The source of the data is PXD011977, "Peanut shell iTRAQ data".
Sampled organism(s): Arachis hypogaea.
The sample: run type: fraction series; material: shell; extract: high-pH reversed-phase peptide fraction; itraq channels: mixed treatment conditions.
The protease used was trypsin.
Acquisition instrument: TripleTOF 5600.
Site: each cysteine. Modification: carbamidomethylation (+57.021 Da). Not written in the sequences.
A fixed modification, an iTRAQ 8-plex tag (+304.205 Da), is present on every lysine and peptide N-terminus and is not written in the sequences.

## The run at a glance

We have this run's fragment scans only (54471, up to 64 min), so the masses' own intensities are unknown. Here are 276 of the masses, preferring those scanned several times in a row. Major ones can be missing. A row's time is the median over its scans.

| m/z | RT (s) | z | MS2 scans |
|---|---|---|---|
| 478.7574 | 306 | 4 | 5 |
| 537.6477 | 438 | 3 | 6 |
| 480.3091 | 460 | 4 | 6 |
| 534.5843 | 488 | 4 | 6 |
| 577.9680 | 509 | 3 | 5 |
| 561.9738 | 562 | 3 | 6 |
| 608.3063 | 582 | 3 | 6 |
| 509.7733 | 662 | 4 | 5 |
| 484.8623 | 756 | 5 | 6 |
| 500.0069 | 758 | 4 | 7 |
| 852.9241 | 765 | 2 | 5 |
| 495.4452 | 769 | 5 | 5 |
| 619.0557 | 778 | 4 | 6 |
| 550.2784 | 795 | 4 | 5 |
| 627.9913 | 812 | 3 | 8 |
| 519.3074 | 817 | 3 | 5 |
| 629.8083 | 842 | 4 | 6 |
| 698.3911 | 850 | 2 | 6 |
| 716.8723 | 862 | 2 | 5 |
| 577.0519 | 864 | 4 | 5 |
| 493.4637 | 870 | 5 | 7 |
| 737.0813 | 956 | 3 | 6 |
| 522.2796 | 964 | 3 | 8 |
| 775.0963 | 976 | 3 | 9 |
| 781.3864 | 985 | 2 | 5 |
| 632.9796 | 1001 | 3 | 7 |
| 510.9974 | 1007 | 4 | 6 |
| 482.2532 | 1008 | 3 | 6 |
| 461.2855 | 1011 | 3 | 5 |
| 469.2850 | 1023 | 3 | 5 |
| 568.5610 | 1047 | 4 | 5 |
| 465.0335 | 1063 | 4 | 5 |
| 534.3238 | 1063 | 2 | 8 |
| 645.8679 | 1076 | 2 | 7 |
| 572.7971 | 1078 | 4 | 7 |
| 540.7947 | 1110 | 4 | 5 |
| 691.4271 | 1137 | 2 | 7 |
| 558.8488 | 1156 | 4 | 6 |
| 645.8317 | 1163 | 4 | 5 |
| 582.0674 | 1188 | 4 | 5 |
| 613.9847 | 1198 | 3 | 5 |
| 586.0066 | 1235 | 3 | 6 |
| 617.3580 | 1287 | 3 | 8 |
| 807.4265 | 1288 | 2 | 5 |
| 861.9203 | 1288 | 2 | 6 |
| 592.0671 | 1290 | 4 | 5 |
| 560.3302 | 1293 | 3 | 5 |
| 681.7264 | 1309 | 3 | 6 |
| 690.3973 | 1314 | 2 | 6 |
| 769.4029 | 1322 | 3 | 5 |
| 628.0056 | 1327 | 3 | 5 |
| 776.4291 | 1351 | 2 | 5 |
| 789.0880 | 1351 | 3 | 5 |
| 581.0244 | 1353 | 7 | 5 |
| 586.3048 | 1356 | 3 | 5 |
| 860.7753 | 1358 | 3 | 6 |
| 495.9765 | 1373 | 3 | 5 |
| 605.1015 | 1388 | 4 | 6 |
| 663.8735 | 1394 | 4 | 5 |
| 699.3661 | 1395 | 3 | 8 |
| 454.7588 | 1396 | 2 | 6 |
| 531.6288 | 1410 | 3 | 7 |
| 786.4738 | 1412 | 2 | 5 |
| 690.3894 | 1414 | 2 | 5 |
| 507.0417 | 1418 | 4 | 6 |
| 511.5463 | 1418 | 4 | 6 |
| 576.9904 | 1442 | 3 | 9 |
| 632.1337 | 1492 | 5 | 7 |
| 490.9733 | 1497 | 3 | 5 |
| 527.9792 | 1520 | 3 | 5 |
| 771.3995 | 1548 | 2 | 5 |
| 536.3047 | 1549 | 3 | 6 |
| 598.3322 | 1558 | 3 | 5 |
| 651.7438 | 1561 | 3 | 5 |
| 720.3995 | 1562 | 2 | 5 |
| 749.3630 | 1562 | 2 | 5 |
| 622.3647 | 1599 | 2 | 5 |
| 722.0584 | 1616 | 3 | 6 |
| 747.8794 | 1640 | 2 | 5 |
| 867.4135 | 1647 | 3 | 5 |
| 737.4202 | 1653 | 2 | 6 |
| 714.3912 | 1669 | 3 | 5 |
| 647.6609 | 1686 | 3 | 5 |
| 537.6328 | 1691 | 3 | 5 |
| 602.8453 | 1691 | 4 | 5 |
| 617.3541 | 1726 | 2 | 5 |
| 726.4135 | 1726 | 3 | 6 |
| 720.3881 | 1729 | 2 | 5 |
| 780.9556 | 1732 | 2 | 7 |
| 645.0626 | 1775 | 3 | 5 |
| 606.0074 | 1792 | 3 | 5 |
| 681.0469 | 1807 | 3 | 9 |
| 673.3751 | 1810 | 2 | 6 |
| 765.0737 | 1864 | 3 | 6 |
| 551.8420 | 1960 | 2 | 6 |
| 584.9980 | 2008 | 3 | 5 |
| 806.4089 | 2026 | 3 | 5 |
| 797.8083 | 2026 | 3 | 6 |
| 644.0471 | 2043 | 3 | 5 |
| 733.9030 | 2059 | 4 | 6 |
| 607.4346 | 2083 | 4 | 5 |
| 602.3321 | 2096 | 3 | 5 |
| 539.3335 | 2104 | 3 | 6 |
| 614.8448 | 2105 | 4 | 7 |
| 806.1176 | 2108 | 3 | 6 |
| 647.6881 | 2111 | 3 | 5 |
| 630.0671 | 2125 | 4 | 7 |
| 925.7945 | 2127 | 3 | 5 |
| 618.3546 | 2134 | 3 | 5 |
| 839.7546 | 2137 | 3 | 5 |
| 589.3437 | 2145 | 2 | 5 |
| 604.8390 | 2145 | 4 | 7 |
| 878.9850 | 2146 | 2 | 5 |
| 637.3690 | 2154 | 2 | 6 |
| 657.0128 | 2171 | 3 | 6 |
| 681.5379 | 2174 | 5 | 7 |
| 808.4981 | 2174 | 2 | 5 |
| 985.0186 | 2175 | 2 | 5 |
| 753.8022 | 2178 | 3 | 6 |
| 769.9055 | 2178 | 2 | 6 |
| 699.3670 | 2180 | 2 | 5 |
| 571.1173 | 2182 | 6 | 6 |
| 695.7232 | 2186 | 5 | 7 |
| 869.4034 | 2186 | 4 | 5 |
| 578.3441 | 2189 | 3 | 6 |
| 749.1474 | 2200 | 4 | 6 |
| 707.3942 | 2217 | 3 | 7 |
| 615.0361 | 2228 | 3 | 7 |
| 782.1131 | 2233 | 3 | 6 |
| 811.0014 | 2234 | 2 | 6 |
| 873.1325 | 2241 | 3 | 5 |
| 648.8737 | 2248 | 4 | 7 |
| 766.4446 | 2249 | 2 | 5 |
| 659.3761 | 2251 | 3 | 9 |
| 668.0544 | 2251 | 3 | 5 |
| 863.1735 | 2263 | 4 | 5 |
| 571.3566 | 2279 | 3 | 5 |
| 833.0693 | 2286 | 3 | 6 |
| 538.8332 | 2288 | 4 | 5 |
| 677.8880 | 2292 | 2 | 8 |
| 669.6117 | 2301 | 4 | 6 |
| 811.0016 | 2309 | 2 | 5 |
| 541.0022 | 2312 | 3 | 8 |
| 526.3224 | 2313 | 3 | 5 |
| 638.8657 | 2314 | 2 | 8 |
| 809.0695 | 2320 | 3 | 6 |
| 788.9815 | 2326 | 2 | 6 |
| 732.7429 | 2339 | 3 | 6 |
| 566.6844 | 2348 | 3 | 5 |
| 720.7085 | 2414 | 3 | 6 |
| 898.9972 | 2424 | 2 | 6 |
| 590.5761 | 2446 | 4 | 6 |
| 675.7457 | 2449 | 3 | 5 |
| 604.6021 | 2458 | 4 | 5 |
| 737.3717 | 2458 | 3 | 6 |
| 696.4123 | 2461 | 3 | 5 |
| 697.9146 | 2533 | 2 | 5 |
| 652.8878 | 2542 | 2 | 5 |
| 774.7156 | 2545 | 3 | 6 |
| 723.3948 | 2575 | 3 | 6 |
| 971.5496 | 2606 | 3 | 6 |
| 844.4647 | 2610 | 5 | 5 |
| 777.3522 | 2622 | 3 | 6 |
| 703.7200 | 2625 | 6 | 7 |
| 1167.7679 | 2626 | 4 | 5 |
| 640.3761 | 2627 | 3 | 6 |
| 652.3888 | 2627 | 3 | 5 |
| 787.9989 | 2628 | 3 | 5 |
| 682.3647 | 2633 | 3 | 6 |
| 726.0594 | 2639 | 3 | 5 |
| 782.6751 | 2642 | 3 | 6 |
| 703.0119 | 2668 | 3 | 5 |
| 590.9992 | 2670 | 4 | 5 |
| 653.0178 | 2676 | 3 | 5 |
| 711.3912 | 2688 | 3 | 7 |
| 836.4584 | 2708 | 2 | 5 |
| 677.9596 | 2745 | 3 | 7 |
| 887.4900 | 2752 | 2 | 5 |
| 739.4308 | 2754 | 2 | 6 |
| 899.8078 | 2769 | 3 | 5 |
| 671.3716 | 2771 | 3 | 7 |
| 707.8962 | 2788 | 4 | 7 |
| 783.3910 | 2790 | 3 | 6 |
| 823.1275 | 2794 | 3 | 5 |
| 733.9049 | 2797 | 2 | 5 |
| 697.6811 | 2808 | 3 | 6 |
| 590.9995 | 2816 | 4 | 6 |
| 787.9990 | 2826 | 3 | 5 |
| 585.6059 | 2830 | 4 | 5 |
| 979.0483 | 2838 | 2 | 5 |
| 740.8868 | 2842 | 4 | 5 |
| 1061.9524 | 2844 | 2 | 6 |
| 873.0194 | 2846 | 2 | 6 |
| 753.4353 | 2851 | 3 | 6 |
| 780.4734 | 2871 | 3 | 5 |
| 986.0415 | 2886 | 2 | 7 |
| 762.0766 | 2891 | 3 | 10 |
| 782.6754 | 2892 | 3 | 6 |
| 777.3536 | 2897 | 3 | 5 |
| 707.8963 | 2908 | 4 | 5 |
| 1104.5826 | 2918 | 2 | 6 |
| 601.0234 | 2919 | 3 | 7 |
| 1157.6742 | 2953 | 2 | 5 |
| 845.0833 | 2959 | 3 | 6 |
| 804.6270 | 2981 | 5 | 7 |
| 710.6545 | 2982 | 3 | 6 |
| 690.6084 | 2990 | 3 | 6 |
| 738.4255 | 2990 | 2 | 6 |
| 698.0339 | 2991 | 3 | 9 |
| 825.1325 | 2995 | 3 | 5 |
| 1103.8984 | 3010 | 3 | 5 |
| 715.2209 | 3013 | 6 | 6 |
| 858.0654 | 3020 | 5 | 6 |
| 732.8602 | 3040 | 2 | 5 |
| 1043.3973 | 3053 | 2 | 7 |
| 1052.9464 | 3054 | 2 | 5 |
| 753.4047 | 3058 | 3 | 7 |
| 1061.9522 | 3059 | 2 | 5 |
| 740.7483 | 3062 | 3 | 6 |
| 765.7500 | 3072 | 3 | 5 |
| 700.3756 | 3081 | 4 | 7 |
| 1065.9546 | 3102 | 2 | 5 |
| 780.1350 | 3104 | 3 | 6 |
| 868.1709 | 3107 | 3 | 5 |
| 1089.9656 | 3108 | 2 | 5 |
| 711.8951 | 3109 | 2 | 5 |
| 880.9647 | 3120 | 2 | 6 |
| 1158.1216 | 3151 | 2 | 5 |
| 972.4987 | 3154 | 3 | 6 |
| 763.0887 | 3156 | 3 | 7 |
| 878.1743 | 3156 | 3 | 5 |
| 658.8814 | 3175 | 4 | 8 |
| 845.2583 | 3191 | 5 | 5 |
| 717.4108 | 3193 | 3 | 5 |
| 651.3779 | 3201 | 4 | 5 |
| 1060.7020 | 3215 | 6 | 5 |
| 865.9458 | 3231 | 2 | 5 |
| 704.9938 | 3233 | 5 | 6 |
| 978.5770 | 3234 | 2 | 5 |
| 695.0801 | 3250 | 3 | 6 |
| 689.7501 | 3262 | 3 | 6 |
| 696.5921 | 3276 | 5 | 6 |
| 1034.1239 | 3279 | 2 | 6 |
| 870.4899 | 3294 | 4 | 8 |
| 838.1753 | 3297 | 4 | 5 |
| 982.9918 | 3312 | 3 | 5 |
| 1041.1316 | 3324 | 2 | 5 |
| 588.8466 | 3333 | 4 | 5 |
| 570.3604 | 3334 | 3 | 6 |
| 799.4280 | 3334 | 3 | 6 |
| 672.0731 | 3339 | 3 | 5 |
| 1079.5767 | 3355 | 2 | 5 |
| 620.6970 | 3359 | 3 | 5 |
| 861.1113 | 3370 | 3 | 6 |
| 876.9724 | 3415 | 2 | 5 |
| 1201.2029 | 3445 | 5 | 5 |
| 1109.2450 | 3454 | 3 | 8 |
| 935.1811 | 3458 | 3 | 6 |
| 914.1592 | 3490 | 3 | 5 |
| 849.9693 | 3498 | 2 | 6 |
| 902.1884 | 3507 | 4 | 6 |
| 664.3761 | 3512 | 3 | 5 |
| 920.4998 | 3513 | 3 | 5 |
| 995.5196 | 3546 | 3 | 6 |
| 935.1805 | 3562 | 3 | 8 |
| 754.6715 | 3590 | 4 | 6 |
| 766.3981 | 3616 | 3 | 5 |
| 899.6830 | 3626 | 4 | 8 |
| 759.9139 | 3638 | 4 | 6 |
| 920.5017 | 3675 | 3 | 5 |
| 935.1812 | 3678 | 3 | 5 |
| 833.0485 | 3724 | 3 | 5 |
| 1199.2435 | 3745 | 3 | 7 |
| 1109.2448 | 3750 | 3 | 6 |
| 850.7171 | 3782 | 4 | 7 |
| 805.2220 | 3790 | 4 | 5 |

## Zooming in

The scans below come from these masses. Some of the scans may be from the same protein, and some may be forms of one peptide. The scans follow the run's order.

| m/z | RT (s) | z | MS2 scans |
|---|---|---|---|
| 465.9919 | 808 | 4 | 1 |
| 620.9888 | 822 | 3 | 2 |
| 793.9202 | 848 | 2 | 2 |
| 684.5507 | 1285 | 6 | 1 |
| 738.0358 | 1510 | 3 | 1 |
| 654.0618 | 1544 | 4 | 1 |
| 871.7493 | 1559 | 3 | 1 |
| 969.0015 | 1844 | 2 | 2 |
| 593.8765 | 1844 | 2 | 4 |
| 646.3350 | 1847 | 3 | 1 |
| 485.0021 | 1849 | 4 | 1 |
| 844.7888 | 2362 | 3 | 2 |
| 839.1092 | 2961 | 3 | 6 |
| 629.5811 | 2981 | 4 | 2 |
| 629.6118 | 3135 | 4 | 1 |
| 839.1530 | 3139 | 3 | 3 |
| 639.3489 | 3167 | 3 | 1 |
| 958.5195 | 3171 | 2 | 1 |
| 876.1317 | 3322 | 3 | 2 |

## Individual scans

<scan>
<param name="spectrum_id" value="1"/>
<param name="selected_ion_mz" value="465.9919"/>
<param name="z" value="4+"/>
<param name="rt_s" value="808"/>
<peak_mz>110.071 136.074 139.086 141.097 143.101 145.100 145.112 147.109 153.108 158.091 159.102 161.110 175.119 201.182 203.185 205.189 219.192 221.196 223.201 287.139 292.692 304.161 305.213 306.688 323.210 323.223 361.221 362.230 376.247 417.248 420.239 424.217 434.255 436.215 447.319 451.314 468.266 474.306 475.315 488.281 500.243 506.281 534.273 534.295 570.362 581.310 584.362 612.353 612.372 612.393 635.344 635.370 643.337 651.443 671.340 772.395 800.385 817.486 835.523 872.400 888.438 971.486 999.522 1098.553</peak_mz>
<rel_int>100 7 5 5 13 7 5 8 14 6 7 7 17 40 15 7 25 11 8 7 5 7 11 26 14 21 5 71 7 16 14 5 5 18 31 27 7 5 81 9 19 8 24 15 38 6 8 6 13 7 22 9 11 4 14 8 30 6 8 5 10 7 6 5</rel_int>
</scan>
Labelled peaks: 175.119 -> y1 +R | 304.161 -> y2 +E | 417.248 -> y3 +L | 488.281 -> y4 +A | 635.344 -> y5 +F | 420.239 -> b1 +D | 534.273 -> b2 +N | 671.340 -> b3 +H | 800.385 -> b4 +E | 436.215 -> b5++ +A | 500.243 -> b6++ +Q | 1098.553 -> b7 +V | 158.091 -> y1-NH3 | 287.139 -> y2-NH3 | 506.281 -> a2 | 643.337 -> a3 | 110.071 -> Imm-H | 305.213 -> intact tag
Assignment: DNHEAQVQFALER (99%)

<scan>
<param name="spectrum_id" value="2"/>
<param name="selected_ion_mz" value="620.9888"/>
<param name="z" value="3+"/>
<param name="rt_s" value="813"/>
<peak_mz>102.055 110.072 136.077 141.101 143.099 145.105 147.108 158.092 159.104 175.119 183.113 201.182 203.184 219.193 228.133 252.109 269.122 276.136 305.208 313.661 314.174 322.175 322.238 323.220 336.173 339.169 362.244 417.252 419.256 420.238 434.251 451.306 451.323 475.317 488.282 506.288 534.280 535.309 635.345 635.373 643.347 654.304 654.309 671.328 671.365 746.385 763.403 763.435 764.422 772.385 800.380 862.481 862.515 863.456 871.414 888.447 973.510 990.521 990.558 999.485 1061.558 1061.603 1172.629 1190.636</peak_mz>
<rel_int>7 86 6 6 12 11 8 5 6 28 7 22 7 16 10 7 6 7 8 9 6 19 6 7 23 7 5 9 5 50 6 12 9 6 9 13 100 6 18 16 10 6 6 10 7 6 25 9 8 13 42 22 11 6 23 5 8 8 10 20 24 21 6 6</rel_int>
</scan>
The same neutral mass as scan 1, at another charge and at about the same time. Shared peaks include that scan's b1, b2, b3, b4, y1, y3, y4 and y5.
Labelled peaks: 175.119 -> y1 +R | 417.252 -> y3 +LE | 488.282 -> y4 +A | 635.345 -> y5 +F | 763.403 -> y6 +Q | 862.481 -> y7 +V | 990.521 -> y8 +Q | 1061.558 -> y9 +A | 1190.636 -> y10 +E | 420.238 -> b1 +D | 534.280 -> b2 +N | 671.328 -> b3 +H | 336.173 -> b3++ | 800.380 -> b4 +E | 871.414 -> b5 +A | 999.485 -> b6 +Q | 158.092 -> y1-NH3 | 746.385 -> y6-NH3 | 973.510 -> y8-NH3 | 654.309 -> b3-NH3 | 506.288 -> a2 | 643.347 -> a3 | 772.385 -> a4 | 228.133 -> int(QV) | 252.109 -> int(NH) | 102.055 -> Imm-E | 110.072 -> Imm-H
Assignment: DNHEAQVQFALER (99%)

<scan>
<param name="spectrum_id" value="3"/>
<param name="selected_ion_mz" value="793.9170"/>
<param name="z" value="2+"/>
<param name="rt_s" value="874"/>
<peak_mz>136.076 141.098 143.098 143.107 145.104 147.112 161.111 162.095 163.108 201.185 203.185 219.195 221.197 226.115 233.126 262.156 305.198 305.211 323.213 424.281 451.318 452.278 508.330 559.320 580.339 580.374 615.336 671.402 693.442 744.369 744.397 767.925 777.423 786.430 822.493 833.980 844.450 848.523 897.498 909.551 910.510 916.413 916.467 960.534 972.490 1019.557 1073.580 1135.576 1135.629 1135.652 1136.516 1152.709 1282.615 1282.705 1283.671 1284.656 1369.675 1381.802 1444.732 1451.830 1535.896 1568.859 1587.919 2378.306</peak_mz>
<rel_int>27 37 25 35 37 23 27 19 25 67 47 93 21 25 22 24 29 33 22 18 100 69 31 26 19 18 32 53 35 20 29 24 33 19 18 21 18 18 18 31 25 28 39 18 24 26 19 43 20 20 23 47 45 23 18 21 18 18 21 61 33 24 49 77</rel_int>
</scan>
Labelled peaks: 451.318 -> y1 +K | 671.402 -> y3 +GY | 786.430 -> y4 +D | 972.490 -> y6 +EG | 452.278 -> b1 +F | 615.336 -> b2 +Y | 744.397 -> b3 +E | 1136.516 -> b7 | 424.281 -> a1 | 136.076 -> Imm-Y | 305.211 -> intact tag
Assignment: FYEGDGYK (99%)

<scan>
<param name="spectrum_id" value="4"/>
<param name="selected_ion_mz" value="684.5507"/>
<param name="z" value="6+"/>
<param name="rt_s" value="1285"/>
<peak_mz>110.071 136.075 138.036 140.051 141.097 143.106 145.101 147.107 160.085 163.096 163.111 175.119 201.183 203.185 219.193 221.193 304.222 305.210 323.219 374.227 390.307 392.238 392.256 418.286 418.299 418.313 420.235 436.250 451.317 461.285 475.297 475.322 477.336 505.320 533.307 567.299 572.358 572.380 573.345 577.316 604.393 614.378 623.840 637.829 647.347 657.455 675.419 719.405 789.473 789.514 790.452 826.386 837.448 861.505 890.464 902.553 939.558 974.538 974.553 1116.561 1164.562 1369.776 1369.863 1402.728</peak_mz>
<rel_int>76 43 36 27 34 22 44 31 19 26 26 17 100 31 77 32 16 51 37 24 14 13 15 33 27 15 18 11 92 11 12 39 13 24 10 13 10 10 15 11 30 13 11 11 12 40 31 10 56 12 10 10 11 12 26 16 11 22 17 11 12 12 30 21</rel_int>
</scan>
Labelled peaks: no assignments
Assignment: not identified

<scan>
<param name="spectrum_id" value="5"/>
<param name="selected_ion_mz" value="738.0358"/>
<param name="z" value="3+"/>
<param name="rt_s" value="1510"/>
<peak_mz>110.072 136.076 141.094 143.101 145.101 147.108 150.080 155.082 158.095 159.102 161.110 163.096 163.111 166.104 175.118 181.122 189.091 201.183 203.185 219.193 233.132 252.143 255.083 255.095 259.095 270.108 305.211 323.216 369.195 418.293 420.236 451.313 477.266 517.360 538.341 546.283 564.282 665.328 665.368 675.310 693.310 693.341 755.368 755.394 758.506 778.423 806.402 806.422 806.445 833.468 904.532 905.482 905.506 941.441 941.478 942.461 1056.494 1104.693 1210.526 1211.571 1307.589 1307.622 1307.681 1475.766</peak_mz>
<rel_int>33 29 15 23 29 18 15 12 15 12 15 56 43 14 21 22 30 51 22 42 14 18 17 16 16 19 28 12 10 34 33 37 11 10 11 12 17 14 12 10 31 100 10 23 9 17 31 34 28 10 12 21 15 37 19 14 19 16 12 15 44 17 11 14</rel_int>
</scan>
Labelled peaks: 175.118 -> y1 +R | 755.394 -> y6 | 941.441 -> y8 +GE | 1056.494 -> y9 +D | 1210.526 -> y11 +GP | 1307.589 -> y12 +P | 420.236 -> b1 +D | 477.266 -> b2 +G | 564.282 -> b3 +S | 693.341 -> b4 +E | 806.422 -> b5 +I | 905.482 -> b6 +V | 158.095 -> y1-NH3 | 546.283 -> b3-H2O | 675.310 -> b4-H2O | 778.423 -> a5 | 270.108 -> int(GPD) | 136.076 -> Imm-Y | 305.211 -> intact tag
Assignment: DGSEIVPGPDGEGFVNYR (99%)

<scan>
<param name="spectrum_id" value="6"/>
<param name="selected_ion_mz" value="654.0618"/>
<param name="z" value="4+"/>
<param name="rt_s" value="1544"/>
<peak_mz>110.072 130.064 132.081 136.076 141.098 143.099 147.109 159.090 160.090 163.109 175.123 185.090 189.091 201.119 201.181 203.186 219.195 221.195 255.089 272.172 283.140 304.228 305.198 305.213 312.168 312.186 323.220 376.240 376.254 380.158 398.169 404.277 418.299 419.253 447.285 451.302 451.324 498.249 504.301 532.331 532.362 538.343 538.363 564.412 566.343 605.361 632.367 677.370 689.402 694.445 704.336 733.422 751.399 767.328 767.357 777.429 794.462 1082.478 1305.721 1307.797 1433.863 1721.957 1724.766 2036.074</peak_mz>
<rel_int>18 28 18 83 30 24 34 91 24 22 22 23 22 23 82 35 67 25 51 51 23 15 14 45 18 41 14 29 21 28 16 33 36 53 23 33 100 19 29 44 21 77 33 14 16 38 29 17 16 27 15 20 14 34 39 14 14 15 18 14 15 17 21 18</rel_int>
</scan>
Labelled peaks: 175.123 -> y1 +R | 312.186 -> y2 +H | 767.357 -> y6 | 1082.478 -> y8 +EW | 376.254 -> b1 +A | 447.285 -> b2 +A | 504.301 -> b3 +G | 632.367 -> b4 +Q | 733.422 -> b5 +T | 110.072 -> Imm-H | 159.090 -> Imm-W | 305.213 -> intact tag
Assignment: AAGQTWEDPSLAEWPENDHR (90%)

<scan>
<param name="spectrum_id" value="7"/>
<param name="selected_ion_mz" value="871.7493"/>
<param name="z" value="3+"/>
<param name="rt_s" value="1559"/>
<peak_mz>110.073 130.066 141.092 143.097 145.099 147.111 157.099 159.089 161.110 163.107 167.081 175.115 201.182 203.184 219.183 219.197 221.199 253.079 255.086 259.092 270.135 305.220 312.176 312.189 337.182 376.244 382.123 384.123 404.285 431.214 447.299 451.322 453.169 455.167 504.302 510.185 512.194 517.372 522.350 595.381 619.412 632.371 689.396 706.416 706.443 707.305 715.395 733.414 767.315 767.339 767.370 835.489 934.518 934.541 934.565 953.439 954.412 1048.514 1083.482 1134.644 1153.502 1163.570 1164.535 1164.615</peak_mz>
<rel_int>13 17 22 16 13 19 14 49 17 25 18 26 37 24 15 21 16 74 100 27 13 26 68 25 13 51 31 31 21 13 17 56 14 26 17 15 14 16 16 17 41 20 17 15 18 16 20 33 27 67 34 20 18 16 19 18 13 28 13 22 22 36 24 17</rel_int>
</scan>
The same neutral mass as scan 6, at another charge and at about the same time. Recurring here: scan 6's b1, b3, b4, b5 and y6.
Labelled peaks: 312.176 -> y2 +HR | 767.339 -> y6 | 953.439 -> y7 +W | 1153.502 -> y9 +AE | 376.244 -> b1 +A | 504.302 -> b3 +AG | 632.371 -> b4 +Q | 733.414 -> b5 +T | 1163.570 -> b8 +WED | 715.395 -> b5-H2O | 110.073 -> Imm-H
Assignment: AAGQTWEDPSLAEWPENDHR (90%)

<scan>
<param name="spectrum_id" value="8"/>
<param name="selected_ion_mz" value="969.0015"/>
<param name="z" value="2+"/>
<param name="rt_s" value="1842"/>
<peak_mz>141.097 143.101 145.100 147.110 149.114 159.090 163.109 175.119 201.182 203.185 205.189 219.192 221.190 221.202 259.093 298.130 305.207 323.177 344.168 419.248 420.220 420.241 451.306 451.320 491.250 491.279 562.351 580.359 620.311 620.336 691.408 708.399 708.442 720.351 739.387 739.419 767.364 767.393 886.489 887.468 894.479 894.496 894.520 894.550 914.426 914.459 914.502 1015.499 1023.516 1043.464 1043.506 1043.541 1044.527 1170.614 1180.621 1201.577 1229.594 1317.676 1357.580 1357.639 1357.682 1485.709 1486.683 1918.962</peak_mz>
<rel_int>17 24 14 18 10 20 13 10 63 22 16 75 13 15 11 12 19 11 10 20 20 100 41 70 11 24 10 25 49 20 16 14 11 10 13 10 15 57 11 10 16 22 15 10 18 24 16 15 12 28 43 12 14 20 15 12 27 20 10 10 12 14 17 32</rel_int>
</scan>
Labelled peaks: 451.320 -> y1 +K | 580.359 -> y2 +E | 894.496 -> y4 +WQ | 1170.614 -> y6 +FE | 1317.676 -> y7 +F | 420.241 -> b1 +D | 491.279 -> b2 +A | 620.311 -> b3 +E | 767.393 -> b4 +F | 914.459 -> b5 +F | 1043.506 -> b6 +E | 1229.594 -> b7 +W | 1357.639 -> b8 +Q | 1486.683 -> b9 +E | 562.351 -> y2-H2O | 159.090 -> Imm-W
Assignment: DAEFFEWQEK (99%)

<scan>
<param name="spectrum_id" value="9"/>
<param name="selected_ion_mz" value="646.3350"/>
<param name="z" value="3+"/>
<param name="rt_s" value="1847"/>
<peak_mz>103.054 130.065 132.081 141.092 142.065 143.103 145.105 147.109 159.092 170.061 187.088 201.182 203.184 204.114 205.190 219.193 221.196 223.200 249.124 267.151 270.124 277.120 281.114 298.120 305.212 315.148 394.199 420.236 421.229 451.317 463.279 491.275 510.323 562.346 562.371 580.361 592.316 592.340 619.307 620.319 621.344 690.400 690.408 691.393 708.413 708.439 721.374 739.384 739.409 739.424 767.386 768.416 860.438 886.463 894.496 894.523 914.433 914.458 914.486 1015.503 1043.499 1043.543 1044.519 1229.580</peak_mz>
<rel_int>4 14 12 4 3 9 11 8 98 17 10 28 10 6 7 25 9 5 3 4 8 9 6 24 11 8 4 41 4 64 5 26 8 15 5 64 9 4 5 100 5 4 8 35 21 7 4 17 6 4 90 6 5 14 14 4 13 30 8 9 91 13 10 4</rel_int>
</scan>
The same neutral mass as scan 8, at another charge and at about the same time. The peaks in common include that scan's b3, b4, b5, b6, b7, y1, y2 and y4.
Labelled peaks: 451.317 -> y1 +K | 580.361 -> y2 +E | 708.413 -> y3 +Q | 894.496 -> y4 +W | 420.236 -> b1 +D | 491.275 -> b2 +A | 620.319 -> b3 +E | 767.386 -> b4 +F | 914.458 -> b5 +F | 1043.499 -> b6 +E | 1229.580 -> b7 +W | 562.346 -> y2-H2O | 690.408 -> y3-H2O | 691.393 -> y3-NH3 | 463.279 -> a2 | 592.316 -> a3 | 886.463 -> a5 | 1015.503 -> a6 | 249.124 -> int(EF-CO) | 277.120 -> int(EF) | 159.092 -> Imm-W | 305.212 -> intact tag
Assignment: DAEFFEWQEK (99%)

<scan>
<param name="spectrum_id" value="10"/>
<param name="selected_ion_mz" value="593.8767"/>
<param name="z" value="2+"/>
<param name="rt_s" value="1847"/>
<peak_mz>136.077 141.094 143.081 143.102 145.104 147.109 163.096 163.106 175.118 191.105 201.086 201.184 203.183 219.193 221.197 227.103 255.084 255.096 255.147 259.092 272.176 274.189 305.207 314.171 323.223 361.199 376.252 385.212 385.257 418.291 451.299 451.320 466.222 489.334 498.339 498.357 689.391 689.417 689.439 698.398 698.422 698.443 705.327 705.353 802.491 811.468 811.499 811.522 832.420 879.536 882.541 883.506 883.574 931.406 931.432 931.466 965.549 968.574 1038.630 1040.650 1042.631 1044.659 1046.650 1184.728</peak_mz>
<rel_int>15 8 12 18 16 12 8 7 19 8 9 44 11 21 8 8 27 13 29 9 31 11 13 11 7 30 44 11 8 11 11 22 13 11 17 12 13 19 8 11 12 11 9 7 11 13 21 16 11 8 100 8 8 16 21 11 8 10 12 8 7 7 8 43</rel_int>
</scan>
Labelled peaks: 175.118 -> y1 +R | 272.176 -> y2 +P | 385.257 -> y3 +I | 498.339 -> y4 +L | 698.422 -> y6 +AE | 811.499 -> y7 +I | 376.252 -> b1 +A | 489.334 -> b2 +I | 689.417 -> b4 +AE | 802.491 -> b5 +L | 255.147 -> y2-NH3 | 314.171 -> int(IAE)
Assignment: AIAELIPR (50%); alternatively AIAEIIPR (50%)
These differ only by I and L, which have the same mass.

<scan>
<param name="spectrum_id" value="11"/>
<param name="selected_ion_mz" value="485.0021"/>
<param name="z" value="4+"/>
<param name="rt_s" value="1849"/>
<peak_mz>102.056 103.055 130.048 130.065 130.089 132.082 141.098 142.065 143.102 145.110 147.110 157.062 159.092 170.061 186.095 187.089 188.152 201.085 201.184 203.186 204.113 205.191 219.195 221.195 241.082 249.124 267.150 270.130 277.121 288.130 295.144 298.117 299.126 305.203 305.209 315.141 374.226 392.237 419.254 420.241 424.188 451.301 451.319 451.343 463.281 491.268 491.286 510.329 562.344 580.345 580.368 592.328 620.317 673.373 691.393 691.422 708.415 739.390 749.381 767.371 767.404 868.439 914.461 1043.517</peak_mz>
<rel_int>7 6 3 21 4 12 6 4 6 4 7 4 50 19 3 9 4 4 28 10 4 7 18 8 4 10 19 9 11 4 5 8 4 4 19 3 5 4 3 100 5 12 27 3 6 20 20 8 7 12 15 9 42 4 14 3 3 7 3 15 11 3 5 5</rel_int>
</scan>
The same neutral mass as scan 9, in a different charge state and at about the same time. Shared peaks include that scan's b1, b2, b3, b5, b6, y1, y2 and y3.
Labelled peaks: 451.319 -> y1 +K | 580.368 -> y2 +E | 708.415 -> y3 +Q | 420.241 -> b1 +D | 491.268 -> b2 +A | 620.317 -> b3 +E | 914.461 -> b5 +FF | 1043.517 -> b6 +E | 562.344 -> y2-H2O | 691.393 -> y3-NH3 | 749.381 -> b4-H2O | 392.237 -> a1 | 463.281 -> a2 | 592.328 -> a3 | 249.124 -> int(EF-CO) | 267.150 -> int(FF-CO) | 277.121 -> int(EF) | 295.144 -> int(FF) | 424.188 -> int(EFF) | 102.056 -> Imm-E | 159.092 -> Imm-W
Assignment: DAEFFEWQEK (99%)

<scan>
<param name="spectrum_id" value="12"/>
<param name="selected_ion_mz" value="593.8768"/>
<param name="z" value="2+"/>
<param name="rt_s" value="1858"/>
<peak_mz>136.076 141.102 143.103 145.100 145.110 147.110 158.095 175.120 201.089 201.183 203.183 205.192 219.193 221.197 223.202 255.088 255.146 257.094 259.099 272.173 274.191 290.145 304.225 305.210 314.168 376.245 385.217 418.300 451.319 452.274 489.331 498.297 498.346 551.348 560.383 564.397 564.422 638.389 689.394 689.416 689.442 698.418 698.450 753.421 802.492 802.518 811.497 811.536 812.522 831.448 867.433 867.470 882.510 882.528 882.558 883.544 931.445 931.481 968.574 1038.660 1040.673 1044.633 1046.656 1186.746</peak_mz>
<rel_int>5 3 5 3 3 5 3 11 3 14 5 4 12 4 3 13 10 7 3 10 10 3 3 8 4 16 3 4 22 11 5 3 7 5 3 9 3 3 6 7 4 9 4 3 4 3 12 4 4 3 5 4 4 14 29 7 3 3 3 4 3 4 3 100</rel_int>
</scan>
Labelled peaks: 175.120 -> y1 +R | 272.173 -> y2 +P | 498.346 -> y4 +LI | 698.418 -> y6 +AE | 811.497 -> y7 +I | 376.245 -> b1 +A | 489.331 -> b2 +I | 689.416 -> b4 +AE | 802.492 -> b5 +L | 158.095 -> y1-NH3 | 255.146 -> y2-NH3 | 1186.746 -> parent | 305.210 -> intact tag
Assignment: AIAELIPR (50%); alternatively AIAEIIPR (50%)
These differ only by I and L, which have the same mass.

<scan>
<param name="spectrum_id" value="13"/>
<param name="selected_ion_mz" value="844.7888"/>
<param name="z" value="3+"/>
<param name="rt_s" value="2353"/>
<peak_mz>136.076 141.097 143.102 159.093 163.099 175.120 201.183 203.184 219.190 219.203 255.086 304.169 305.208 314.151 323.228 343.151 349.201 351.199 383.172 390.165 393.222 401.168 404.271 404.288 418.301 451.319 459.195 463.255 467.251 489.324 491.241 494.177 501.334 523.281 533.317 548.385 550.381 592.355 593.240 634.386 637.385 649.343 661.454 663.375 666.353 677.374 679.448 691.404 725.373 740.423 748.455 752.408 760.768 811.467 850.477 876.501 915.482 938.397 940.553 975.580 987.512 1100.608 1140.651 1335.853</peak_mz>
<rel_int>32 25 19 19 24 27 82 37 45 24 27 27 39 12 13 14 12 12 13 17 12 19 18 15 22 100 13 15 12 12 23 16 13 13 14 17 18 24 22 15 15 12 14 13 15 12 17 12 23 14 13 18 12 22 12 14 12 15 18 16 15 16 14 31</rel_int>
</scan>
Labelled peaks: 451.319 -> y1 +K | 637.385 -> y3 +GE | 752.408 -> y4 +N[Deamidated] | 418.301 -> b1 +L | 876.501 -> b5 | 975.580 -> b6 +V | 501.334 -> b2-H2O
Assignment: LTDIEVELTEM[Oxidation]NAN[Deamidated]GEK via the M+1 peak (40%)

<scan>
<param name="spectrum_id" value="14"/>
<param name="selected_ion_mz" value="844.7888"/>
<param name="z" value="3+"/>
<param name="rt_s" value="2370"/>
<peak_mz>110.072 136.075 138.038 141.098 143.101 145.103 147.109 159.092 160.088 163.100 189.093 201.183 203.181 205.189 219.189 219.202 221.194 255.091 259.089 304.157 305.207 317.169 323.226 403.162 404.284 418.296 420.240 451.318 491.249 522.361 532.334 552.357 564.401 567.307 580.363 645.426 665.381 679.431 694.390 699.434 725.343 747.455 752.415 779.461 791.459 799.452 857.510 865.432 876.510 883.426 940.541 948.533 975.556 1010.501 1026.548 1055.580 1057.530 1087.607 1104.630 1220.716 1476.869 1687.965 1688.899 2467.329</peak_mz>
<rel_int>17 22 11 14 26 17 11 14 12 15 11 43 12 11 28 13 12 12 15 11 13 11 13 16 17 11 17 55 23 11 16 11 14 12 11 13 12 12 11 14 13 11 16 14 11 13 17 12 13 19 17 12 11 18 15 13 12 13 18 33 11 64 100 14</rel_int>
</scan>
Labelled peaks: 451.318 -> y1 +K | 580.363 -> y2 +E | 752.415 -> y4 +N[Deamidated]G | 1057.530 -> y16++ | 418.296 -> b1 +L | 747.455 -> b4 +TDI | 876.510 -> b5 +E | 975.556 -> b6 +V | 1104.630 -> b7 +E
Assignment: LTDIEVELTEM[Oxidation]NAN[Deamidated]GEK via the M+1 peak (60%); alternatively LTDIEVELTEM[Oxidation]NANGEK via the M+2 peak (10%)
Either deamidation, or the instrument picked a heavier isotope.

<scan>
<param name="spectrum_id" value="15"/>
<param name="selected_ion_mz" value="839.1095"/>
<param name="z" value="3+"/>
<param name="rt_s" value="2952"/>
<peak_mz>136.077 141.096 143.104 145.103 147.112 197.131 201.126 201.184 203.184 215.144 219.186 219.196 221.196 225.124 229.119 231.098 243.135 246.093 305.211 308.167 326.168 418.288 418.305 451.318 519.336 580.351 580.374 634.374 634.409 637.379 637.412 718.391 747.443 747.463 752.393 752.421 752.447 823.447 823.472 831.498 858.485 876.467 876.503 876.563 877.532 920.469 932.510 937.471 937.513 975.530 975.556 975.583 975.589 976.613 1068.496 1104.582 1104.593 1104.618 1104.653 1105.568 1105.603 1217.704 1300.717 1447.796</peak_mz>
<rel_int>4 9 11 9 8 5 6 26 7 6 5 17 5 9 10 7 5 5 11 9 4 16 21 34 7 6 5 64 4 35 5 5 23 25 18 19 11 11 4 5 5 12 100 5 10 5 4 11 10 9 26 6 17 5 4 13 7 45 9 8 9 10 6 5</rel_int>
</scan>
Labelled peaks: 451.318 -> y1 +K | 580.351 -> y2 +E | 637.379 -> y3 +G | 752.421 -> y4 +N[Deamidated] | 823.447 -> y5 +A | 937.471 -> y6 +N | 418.305 -> b1 +L | 519.336 -> b2 +T | 634.374 -> b3 +D | 747.463 -> b4 +I | 876.503 -> b5 +E | 975.556 -> b6 +V | 1104.618 -> b7 +E | 1217.704 -> b8 +L | 1447.796 -> b10 +TE | 920.469 -> y6-NH3 | 858.485 -> b5-H2O | 1300.717 -> b9-H2O | 201.126 -> int(DI-CO) | 225.124 -> int(IE-H2O) | 229.119 -> int(DI) | 231.098 -> int(TE) | 243.135 -> int(IE) | 246.093 -> int(MN) | 305.211 -> intact tag
Assignment: LTDIEVELTEMNAN[Deamidated]GEK (99%)

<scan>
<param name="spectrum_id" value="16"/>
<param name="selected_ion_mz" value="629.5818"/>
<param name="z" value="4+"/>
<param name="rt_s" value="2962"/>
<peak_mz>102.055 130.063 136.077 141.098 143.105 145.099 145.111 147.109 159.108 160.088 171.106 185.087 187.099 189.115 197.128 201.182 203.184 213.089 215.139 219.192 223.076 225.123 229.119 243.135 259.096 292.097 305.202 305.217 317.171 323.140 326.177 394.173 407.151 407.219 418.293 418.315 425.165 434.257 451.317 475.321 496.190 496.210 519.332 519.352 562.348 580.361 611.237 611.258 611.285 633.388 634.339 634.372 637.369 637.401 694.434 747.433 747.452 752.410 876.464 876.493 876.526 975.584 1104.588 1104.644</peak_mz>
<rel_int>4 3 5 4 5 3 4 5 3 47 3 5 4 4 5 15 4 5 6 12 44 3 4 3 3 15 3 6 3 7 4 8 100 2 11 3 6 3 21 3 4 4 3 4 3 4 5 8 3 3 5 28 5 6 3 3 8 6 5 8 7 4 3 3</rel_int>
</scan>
Same neutral mass as scan 15, at another charge and at about the same time. The peaks in common include that scan's b3, b4, b5, y1, y2 and y4.
Labelled peaks: 451.317 -> y1 +K | 580.361 -> y2 +E | 752.410 -> y4 +N[Deamidated]G | 418.293 -> b1 +L | 519.352 -> b2 +T | 634.372 -> b3 +D | 747.452 -> b4 +I | 876.493 -> b5 +E | 975.584 -> b6 +V | 1104.588 -> b7 +E | 562.348 -> y2-H2O | 102.055 -> Imm-E
Assignment: LTDIEVELTEMNAN[Deamidated]GEK (95%)

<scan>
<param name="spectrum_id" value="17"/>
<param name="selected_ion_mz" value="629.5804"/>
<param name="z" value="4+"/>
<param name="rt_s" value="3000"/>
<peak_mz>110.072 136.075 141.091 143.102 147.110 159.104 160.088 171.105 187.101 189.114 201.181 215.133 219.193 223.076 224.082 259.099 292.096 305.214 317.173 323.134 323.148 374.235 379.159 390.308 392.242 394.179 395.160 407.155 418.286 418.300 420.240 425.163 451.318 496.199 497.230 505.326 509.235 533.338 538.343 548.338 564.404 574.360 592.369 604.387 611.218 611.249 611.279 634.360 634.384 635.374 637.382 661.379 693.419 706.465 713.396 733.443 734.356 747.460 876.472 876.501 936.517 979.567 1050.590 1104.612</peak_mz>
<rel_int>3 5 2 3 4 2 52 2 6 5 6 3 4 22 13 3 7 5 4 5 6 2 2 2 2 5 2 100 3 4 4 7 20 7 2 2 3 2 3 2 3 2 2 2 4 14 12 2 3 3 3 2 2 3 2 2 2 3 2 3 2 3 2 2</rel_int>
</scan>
Labelled peaks: 451.318 -> y1 +K | 637.382 -> y3 +GE | 418.300 -> b1 +L | 747.460 -> b4 +TDI | 876.501 -> b5 +E | 1104.612 -> b7 +VE | 390.308 -> a1 | 305.214 -> intact tag
Assignment: LTDIEVELTEMNAN[Deamidated]GEK (50%); alternatively LTDIEVELTEMN[Deamidated]ANGEK (15%); alternatively LTDIEVELTEMNANGEK via the M+1 peak (10%)
Either deamidation, or the instrument picked a heavier isotope.

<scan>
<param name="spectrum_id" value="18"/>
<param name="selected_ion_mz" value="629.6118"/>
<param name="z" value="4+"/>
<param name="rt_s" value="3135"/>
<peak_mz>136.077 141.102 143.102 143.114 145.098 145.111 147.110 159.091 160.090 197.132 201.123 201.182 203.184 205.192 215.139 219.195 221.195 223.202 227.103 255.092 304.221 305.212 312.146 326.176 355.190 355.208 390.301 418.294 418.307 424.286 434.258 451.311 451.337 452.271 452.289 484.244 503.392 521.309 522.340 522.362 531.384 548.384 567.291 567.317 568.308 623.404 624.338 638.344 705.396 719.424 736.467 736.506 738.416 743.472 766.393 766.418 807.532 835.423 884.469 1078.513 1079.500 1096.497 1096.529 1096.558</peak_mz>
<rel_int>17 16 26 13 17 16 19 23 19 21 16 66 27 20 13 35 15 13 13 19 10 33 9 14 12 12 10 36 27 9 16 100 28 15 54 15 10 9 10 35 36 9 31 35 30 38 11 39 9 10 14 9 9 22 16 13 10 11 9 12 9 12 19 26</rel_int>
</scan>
Labelled peaks: 451.311 -> y1 +K | 522.362 -> y2 +A | 623.404 -> y3 +T | 452.289 -> b1 +F | 567.317 -> b2 +N[Deamidated] | 638.344 -> b3 +A | 766.393 -> b4 +Q | 1096.529 -> b7 +SNE | 835.423 -> b5-H2O | 1078.513 -> b7-H2O | 1079.500 -> b7-NH3 | 424.286 -> a1 | 738.416 -> a4 | 305.212 -> intact tag
Assignment: FN[Deamidated]AQSNELSAITVVLTAK (90%)

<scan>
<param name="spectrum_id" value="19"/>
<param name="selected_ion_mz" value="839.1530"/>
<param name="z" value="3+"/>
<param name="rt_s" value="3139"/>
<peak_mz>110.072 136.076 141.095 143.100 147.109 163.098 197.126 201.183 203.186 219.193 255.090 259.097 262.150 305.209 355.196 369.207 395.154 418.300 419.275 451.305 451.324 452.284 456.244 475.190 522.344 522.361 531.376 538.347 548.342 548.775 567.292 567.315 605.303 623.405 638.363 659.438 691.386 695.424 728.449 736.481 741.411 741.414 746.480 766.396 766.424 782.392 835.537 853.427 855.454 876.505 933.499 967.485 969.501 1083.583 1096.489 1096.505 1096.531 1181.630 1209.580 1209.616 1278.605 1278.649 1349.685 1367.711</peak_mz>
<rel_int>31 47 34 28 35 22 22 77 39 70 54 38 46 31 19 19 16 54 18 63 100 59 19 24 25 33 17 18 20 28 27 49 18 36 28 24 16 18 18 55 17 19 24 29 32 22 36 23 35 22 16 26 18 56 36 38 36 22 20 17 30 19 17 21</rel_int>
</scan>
The same neutral mass as scan 18, in a different charge state and at about the same time. Shared peaks include scan 18's b1, b2, b4, b7, y2 and y3.
Labelled peaks: 451.324 -> y1 +K | 522.361 -> y2 +A | 623.405 -> y3 +T | 736.481 -> y4 +L | 452.284 -> b1 +F | 567.315 -> b2 +N[Deamidated] | 638.363 -> b3 +A | 766.396 -> b4 +Q | 853.427 -> b5 +S | 967.485 -> b6 +N | 1096.531 -> b7 +E | 1209.616 -> b8 +L | 1367.711 -> b10 +SA | 1278.605 -> b9-H2O | 1349.685 -> b10-H2O
Assignment: FN[Deamidated]AQSNELSAITVVLTAK (98%)

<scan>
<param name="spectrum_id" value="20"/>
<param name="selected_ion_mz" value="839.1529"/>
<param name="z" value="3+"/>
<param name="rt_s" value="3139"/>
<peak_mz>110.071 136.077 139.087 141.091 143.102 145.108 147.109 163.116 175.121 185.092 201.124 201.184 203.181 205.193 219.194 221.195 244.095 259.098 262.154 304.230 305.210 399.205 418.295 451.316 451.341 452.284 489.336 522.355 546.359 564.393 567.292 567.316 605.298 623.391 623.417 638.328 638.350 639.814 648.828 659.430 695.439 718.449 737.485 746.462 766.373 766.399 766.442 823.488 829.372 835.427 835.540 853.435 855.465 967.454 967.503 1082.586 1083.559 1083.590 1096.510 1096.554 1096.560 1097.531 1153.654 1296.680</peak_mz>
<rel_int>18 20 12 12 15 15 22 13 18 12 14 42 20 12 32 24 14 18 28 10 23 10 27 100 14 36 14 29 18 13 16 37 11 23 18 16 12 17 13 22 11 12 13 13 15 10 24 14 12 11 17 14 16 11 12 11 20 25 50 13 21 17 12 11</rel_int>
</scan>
Same precursor as scan 19 and at about the same time. Recurring here: that scan's b2, b3, b4, b5, b7, y1, y2 and y3.
Labelled peaks: 451.316 -> y1 +K | 522.355 -> y2 +A | 623.391 -> y3 +T | 835.540 -> y5 +VL | 452.284 -> b1 +F | 567.316 -> b2 +N[Deamidated] | 638.350 -> b3 +A | 766.399 -> b4 +Q | 853.435 -> b5 +S | 1096.510 -> b7 +NE | 823.488 -> y13-NH3++ | 835.427 -> b5-H2O | 305.210 -> intact tag
Assignment: FN[Deamidated]AQSNELSAITVVLTAK (98%)

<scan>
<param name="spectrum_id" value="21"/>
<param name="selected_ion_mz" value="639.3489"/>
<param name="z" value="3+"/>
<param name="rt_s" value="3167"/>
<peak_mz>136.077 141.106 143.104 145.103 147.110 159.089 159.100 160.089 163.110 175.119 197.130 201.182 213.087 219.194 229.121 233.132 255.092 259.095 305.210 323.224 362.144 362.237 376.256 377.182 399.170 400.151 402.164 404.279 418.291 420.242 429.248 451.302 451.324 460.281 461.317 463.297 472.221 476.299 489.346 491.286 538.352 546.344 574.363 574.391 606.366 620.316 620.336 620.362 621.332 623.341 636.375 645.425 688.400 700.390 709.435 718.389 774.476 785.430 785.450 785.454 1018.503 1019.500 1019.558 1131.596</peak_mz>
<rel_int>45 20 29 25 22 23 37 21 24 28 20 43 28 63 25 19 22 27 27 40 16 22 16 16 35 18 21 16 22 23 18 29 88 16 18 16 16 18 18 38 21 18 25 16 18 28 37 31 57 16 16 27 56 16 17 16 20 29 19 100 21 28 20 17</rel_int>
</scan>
Labelled peaks: 175.119 -> y1 +R | 460.281 -> y4 +SVV | 688.400 -> y6 +DL | 785.450 -> y7 +P | 491.286 -> b1 +W | 620.336 -> b2 +E | 1018.503 -> b5 +PWD | 1131.596 -> b6 +L | 463.297 -> a1 | 159.089 -> Imm-W
Assignment: WEPWDLPDLSVVR (99%)

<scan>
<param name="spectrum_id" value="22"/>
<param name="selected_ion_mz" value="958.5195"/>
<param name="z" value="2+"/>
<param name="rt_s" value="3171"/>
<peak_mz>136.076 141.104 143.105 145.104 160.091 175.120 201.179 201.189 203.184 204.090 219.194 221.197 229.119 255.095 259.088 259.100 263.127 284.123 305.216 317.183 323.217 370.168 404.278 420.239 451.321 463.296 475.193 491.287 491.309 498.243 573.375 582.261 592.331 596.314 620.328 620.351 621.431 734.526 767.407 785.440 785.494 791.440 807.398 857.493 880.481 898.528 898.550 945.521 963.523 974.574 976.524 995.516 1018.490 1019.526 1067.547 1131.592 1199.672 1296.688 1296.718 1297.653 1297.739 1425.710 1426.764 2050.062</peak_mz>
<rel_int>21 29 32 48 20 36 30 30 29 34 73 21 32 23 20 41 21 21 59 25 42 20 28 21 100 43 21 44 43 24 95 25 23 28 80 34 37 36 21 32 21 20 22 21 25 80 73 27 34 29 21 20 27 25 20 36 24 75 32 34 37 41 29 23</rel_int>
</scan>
Same neutral mass as scan 21, at another charge and at about the same time. Recurring here: scan 21's b1, b2, b5, b6, y1 and y7.
Labelled peaks: 175.120 -> y1 +R | 573.375 -> y5 | 785.440 -> y7 +PD | 898.528 -> y8 +L | 1296.688 -> y11 +PWD | 1425.710 -> y12 +E | 491.287 -> b1 +W | 620.328 -> b2 +E | 1018.490 -> b5 +PWD | 1131.592 -> b6 +L | 463.296 -> a1 | 592.331 -> a2
Assignment: WEPWDLPDLSVVR (99%)

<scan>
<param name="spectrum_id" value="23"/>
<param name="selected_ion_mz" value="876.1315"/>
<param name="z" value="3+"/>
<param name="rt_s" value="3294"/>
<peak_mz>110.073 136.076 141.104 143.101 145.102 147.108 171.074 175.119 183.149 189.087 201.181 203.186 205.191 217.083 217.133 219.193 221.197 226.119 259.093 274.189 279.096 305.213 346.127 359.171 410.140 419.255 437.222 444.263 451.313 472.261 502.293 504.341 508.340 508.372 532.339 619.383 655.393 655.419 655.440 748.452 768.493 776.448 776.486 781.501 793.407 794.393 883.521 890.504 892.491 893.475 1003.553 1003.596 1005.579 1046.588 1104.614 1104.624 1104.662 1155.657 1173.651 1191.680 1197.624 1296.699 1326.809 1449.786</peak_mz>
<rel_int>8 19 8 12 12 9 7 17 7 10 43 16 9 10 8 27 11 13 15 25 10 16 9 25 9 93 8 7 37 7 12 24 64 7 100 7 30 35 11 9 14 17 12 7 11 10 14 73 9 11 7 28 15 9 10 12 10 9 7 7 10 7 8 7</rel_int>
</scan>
Labelled peaks: 451.313 -> y1 +K | 508.340 -> y2 +G | 655.419 -> y3 +F | 768.493 -> y4 +I | 883.521 -> y5 +D | 1046.588 -> y6 +Y | 419.255 -> b1 +N | 532.339 -> b2 +L | 776.448 -> b4 +PF | 890.504 -> b5 +N | 1003.596 -> b6 +I | 1104.624 -> b7 +T | 1191.680 -> b8 +S | 1173.651 -> b8-H2O | 504.341 -> a2 | 171.074 -> int(TS-H2O) | 189.087 -> int(TS) | 217.083 -> int(SE) | 259.093 -> int(EE) | 279.096 -> int(YD) | 346.127 -> int(SEE) | 359.171 -> int(PFN) | 410.140 -> int(MYD) | 136.076 -> Imm-Y | 305.213 -> intact tag
Assignment: NLPFNITSEEMYDIFGK (99%)

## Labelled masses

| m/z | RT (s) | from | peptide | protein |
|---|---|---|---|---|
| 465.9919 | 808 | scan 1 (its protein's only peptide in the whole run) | DNHEAQVQFALER | Methyltransferase (A0A445EU56) (rests on one peptide) |
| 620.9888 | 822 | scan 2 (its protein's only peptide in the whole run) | DNHEAQVQFALER | Methyltransferase (A0A445EU56) (rests on one peptide) |
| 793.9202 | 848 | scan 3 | FYEGDGYK | V-type proton ATPase subunit a (A0A445A8H3) |
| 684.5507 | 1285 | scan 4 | unassigned | - |
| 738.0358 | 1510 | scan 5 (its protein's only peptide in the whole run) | DGSEIVPGPDGEGFVNYR | RING-type domain-containing protein (A0A445DT17) (rests on one peptide) |
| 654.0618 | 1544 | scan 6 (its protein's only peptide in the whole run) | AAGQTWEDPSLAEWPENDHR | RRM domain-containing protein (A0A445ES16) (rests on one peptide) |
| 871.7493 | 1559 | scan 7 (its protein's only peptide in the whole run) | AAGQTWEDPSLAEWPENDHR | RRM domain-containing protein (A0A445ES16) (rests on one peptide) |
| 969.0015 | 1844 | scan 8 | DAEFFEWQEK | 3-dehydroquinate synthase, chloroplastic (A0A444WUN5) |
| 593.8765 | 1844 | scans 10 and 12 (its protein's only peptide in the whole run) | AIAELIPR (I or L uncertain) | Clathrin light chain (A0A444WYA2) (rests on one peptide) |
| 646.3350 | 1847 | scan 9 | DAEFFEWQEK | 3-dehydroquinate synthase, chloroplastic (A0A444WUN5) |
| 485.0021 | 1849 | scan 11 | DAEFFEWQEK | 3-dehydroquinate synthase, chloroplastic (A0A444WUN5) |
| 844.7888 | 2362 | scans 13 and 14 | LTDIEVELTEM[Oxidation]NAN[Deamidated]GEK via the M+1 peak (uncertain) | V-type proton ATPase subunit a (A0A445A8H3), if the peptide is right |
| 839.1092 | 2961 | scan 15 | LTDIEVELTEMNAN[Deamidated]GEK | V-type proton ATPase subunit a (A0A445A8H3) |
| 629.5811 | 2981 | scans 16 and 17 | LTDIEVELTEMNAN[Deamidated]GEK | V-type proton ATPase subunit a (A0A445A8H3) |
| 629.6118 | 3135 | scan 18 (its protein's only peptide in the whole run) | FN[Deamidated]AQSNELSAITVVLTAK | Protein EXORDIUM-like (A0A445DMT4) (rests on one peptide) |
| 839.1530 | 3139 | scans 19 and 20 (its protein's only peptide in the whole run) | FN[Deamidated]AQSNELSAITVVLTAK | Protein EXORDIUM-like (A0A445DMT4) (rests on one peptide) |
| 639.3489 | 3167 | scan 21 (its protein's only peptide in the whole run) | WEPWDLPDLSVVR | NAC domain-containing protein (A0A444YAM6) (rests on one peptide) |
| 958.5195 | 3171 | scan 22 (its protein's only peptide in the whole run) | WEPWDLPDLSVVR | NAC domain-containing protein (A0A444YAM6) (rests on one peptide) |
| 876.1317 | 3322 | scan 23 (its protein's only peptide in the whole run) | NLPFNITSEEMYDIFGK | RRM domain-containing protein (A0A445C443) (rests on one peptide) |

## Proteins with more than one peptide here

- Scans 3, 15 and 16: 2 peptides of V-type proton ATPase subunit a (Ahy_B03g068060, A0A445A8H3). These scans cover residues 109-125 and 799-806 of its 820 residues. Scans 13, 14 and 17 may belong here too.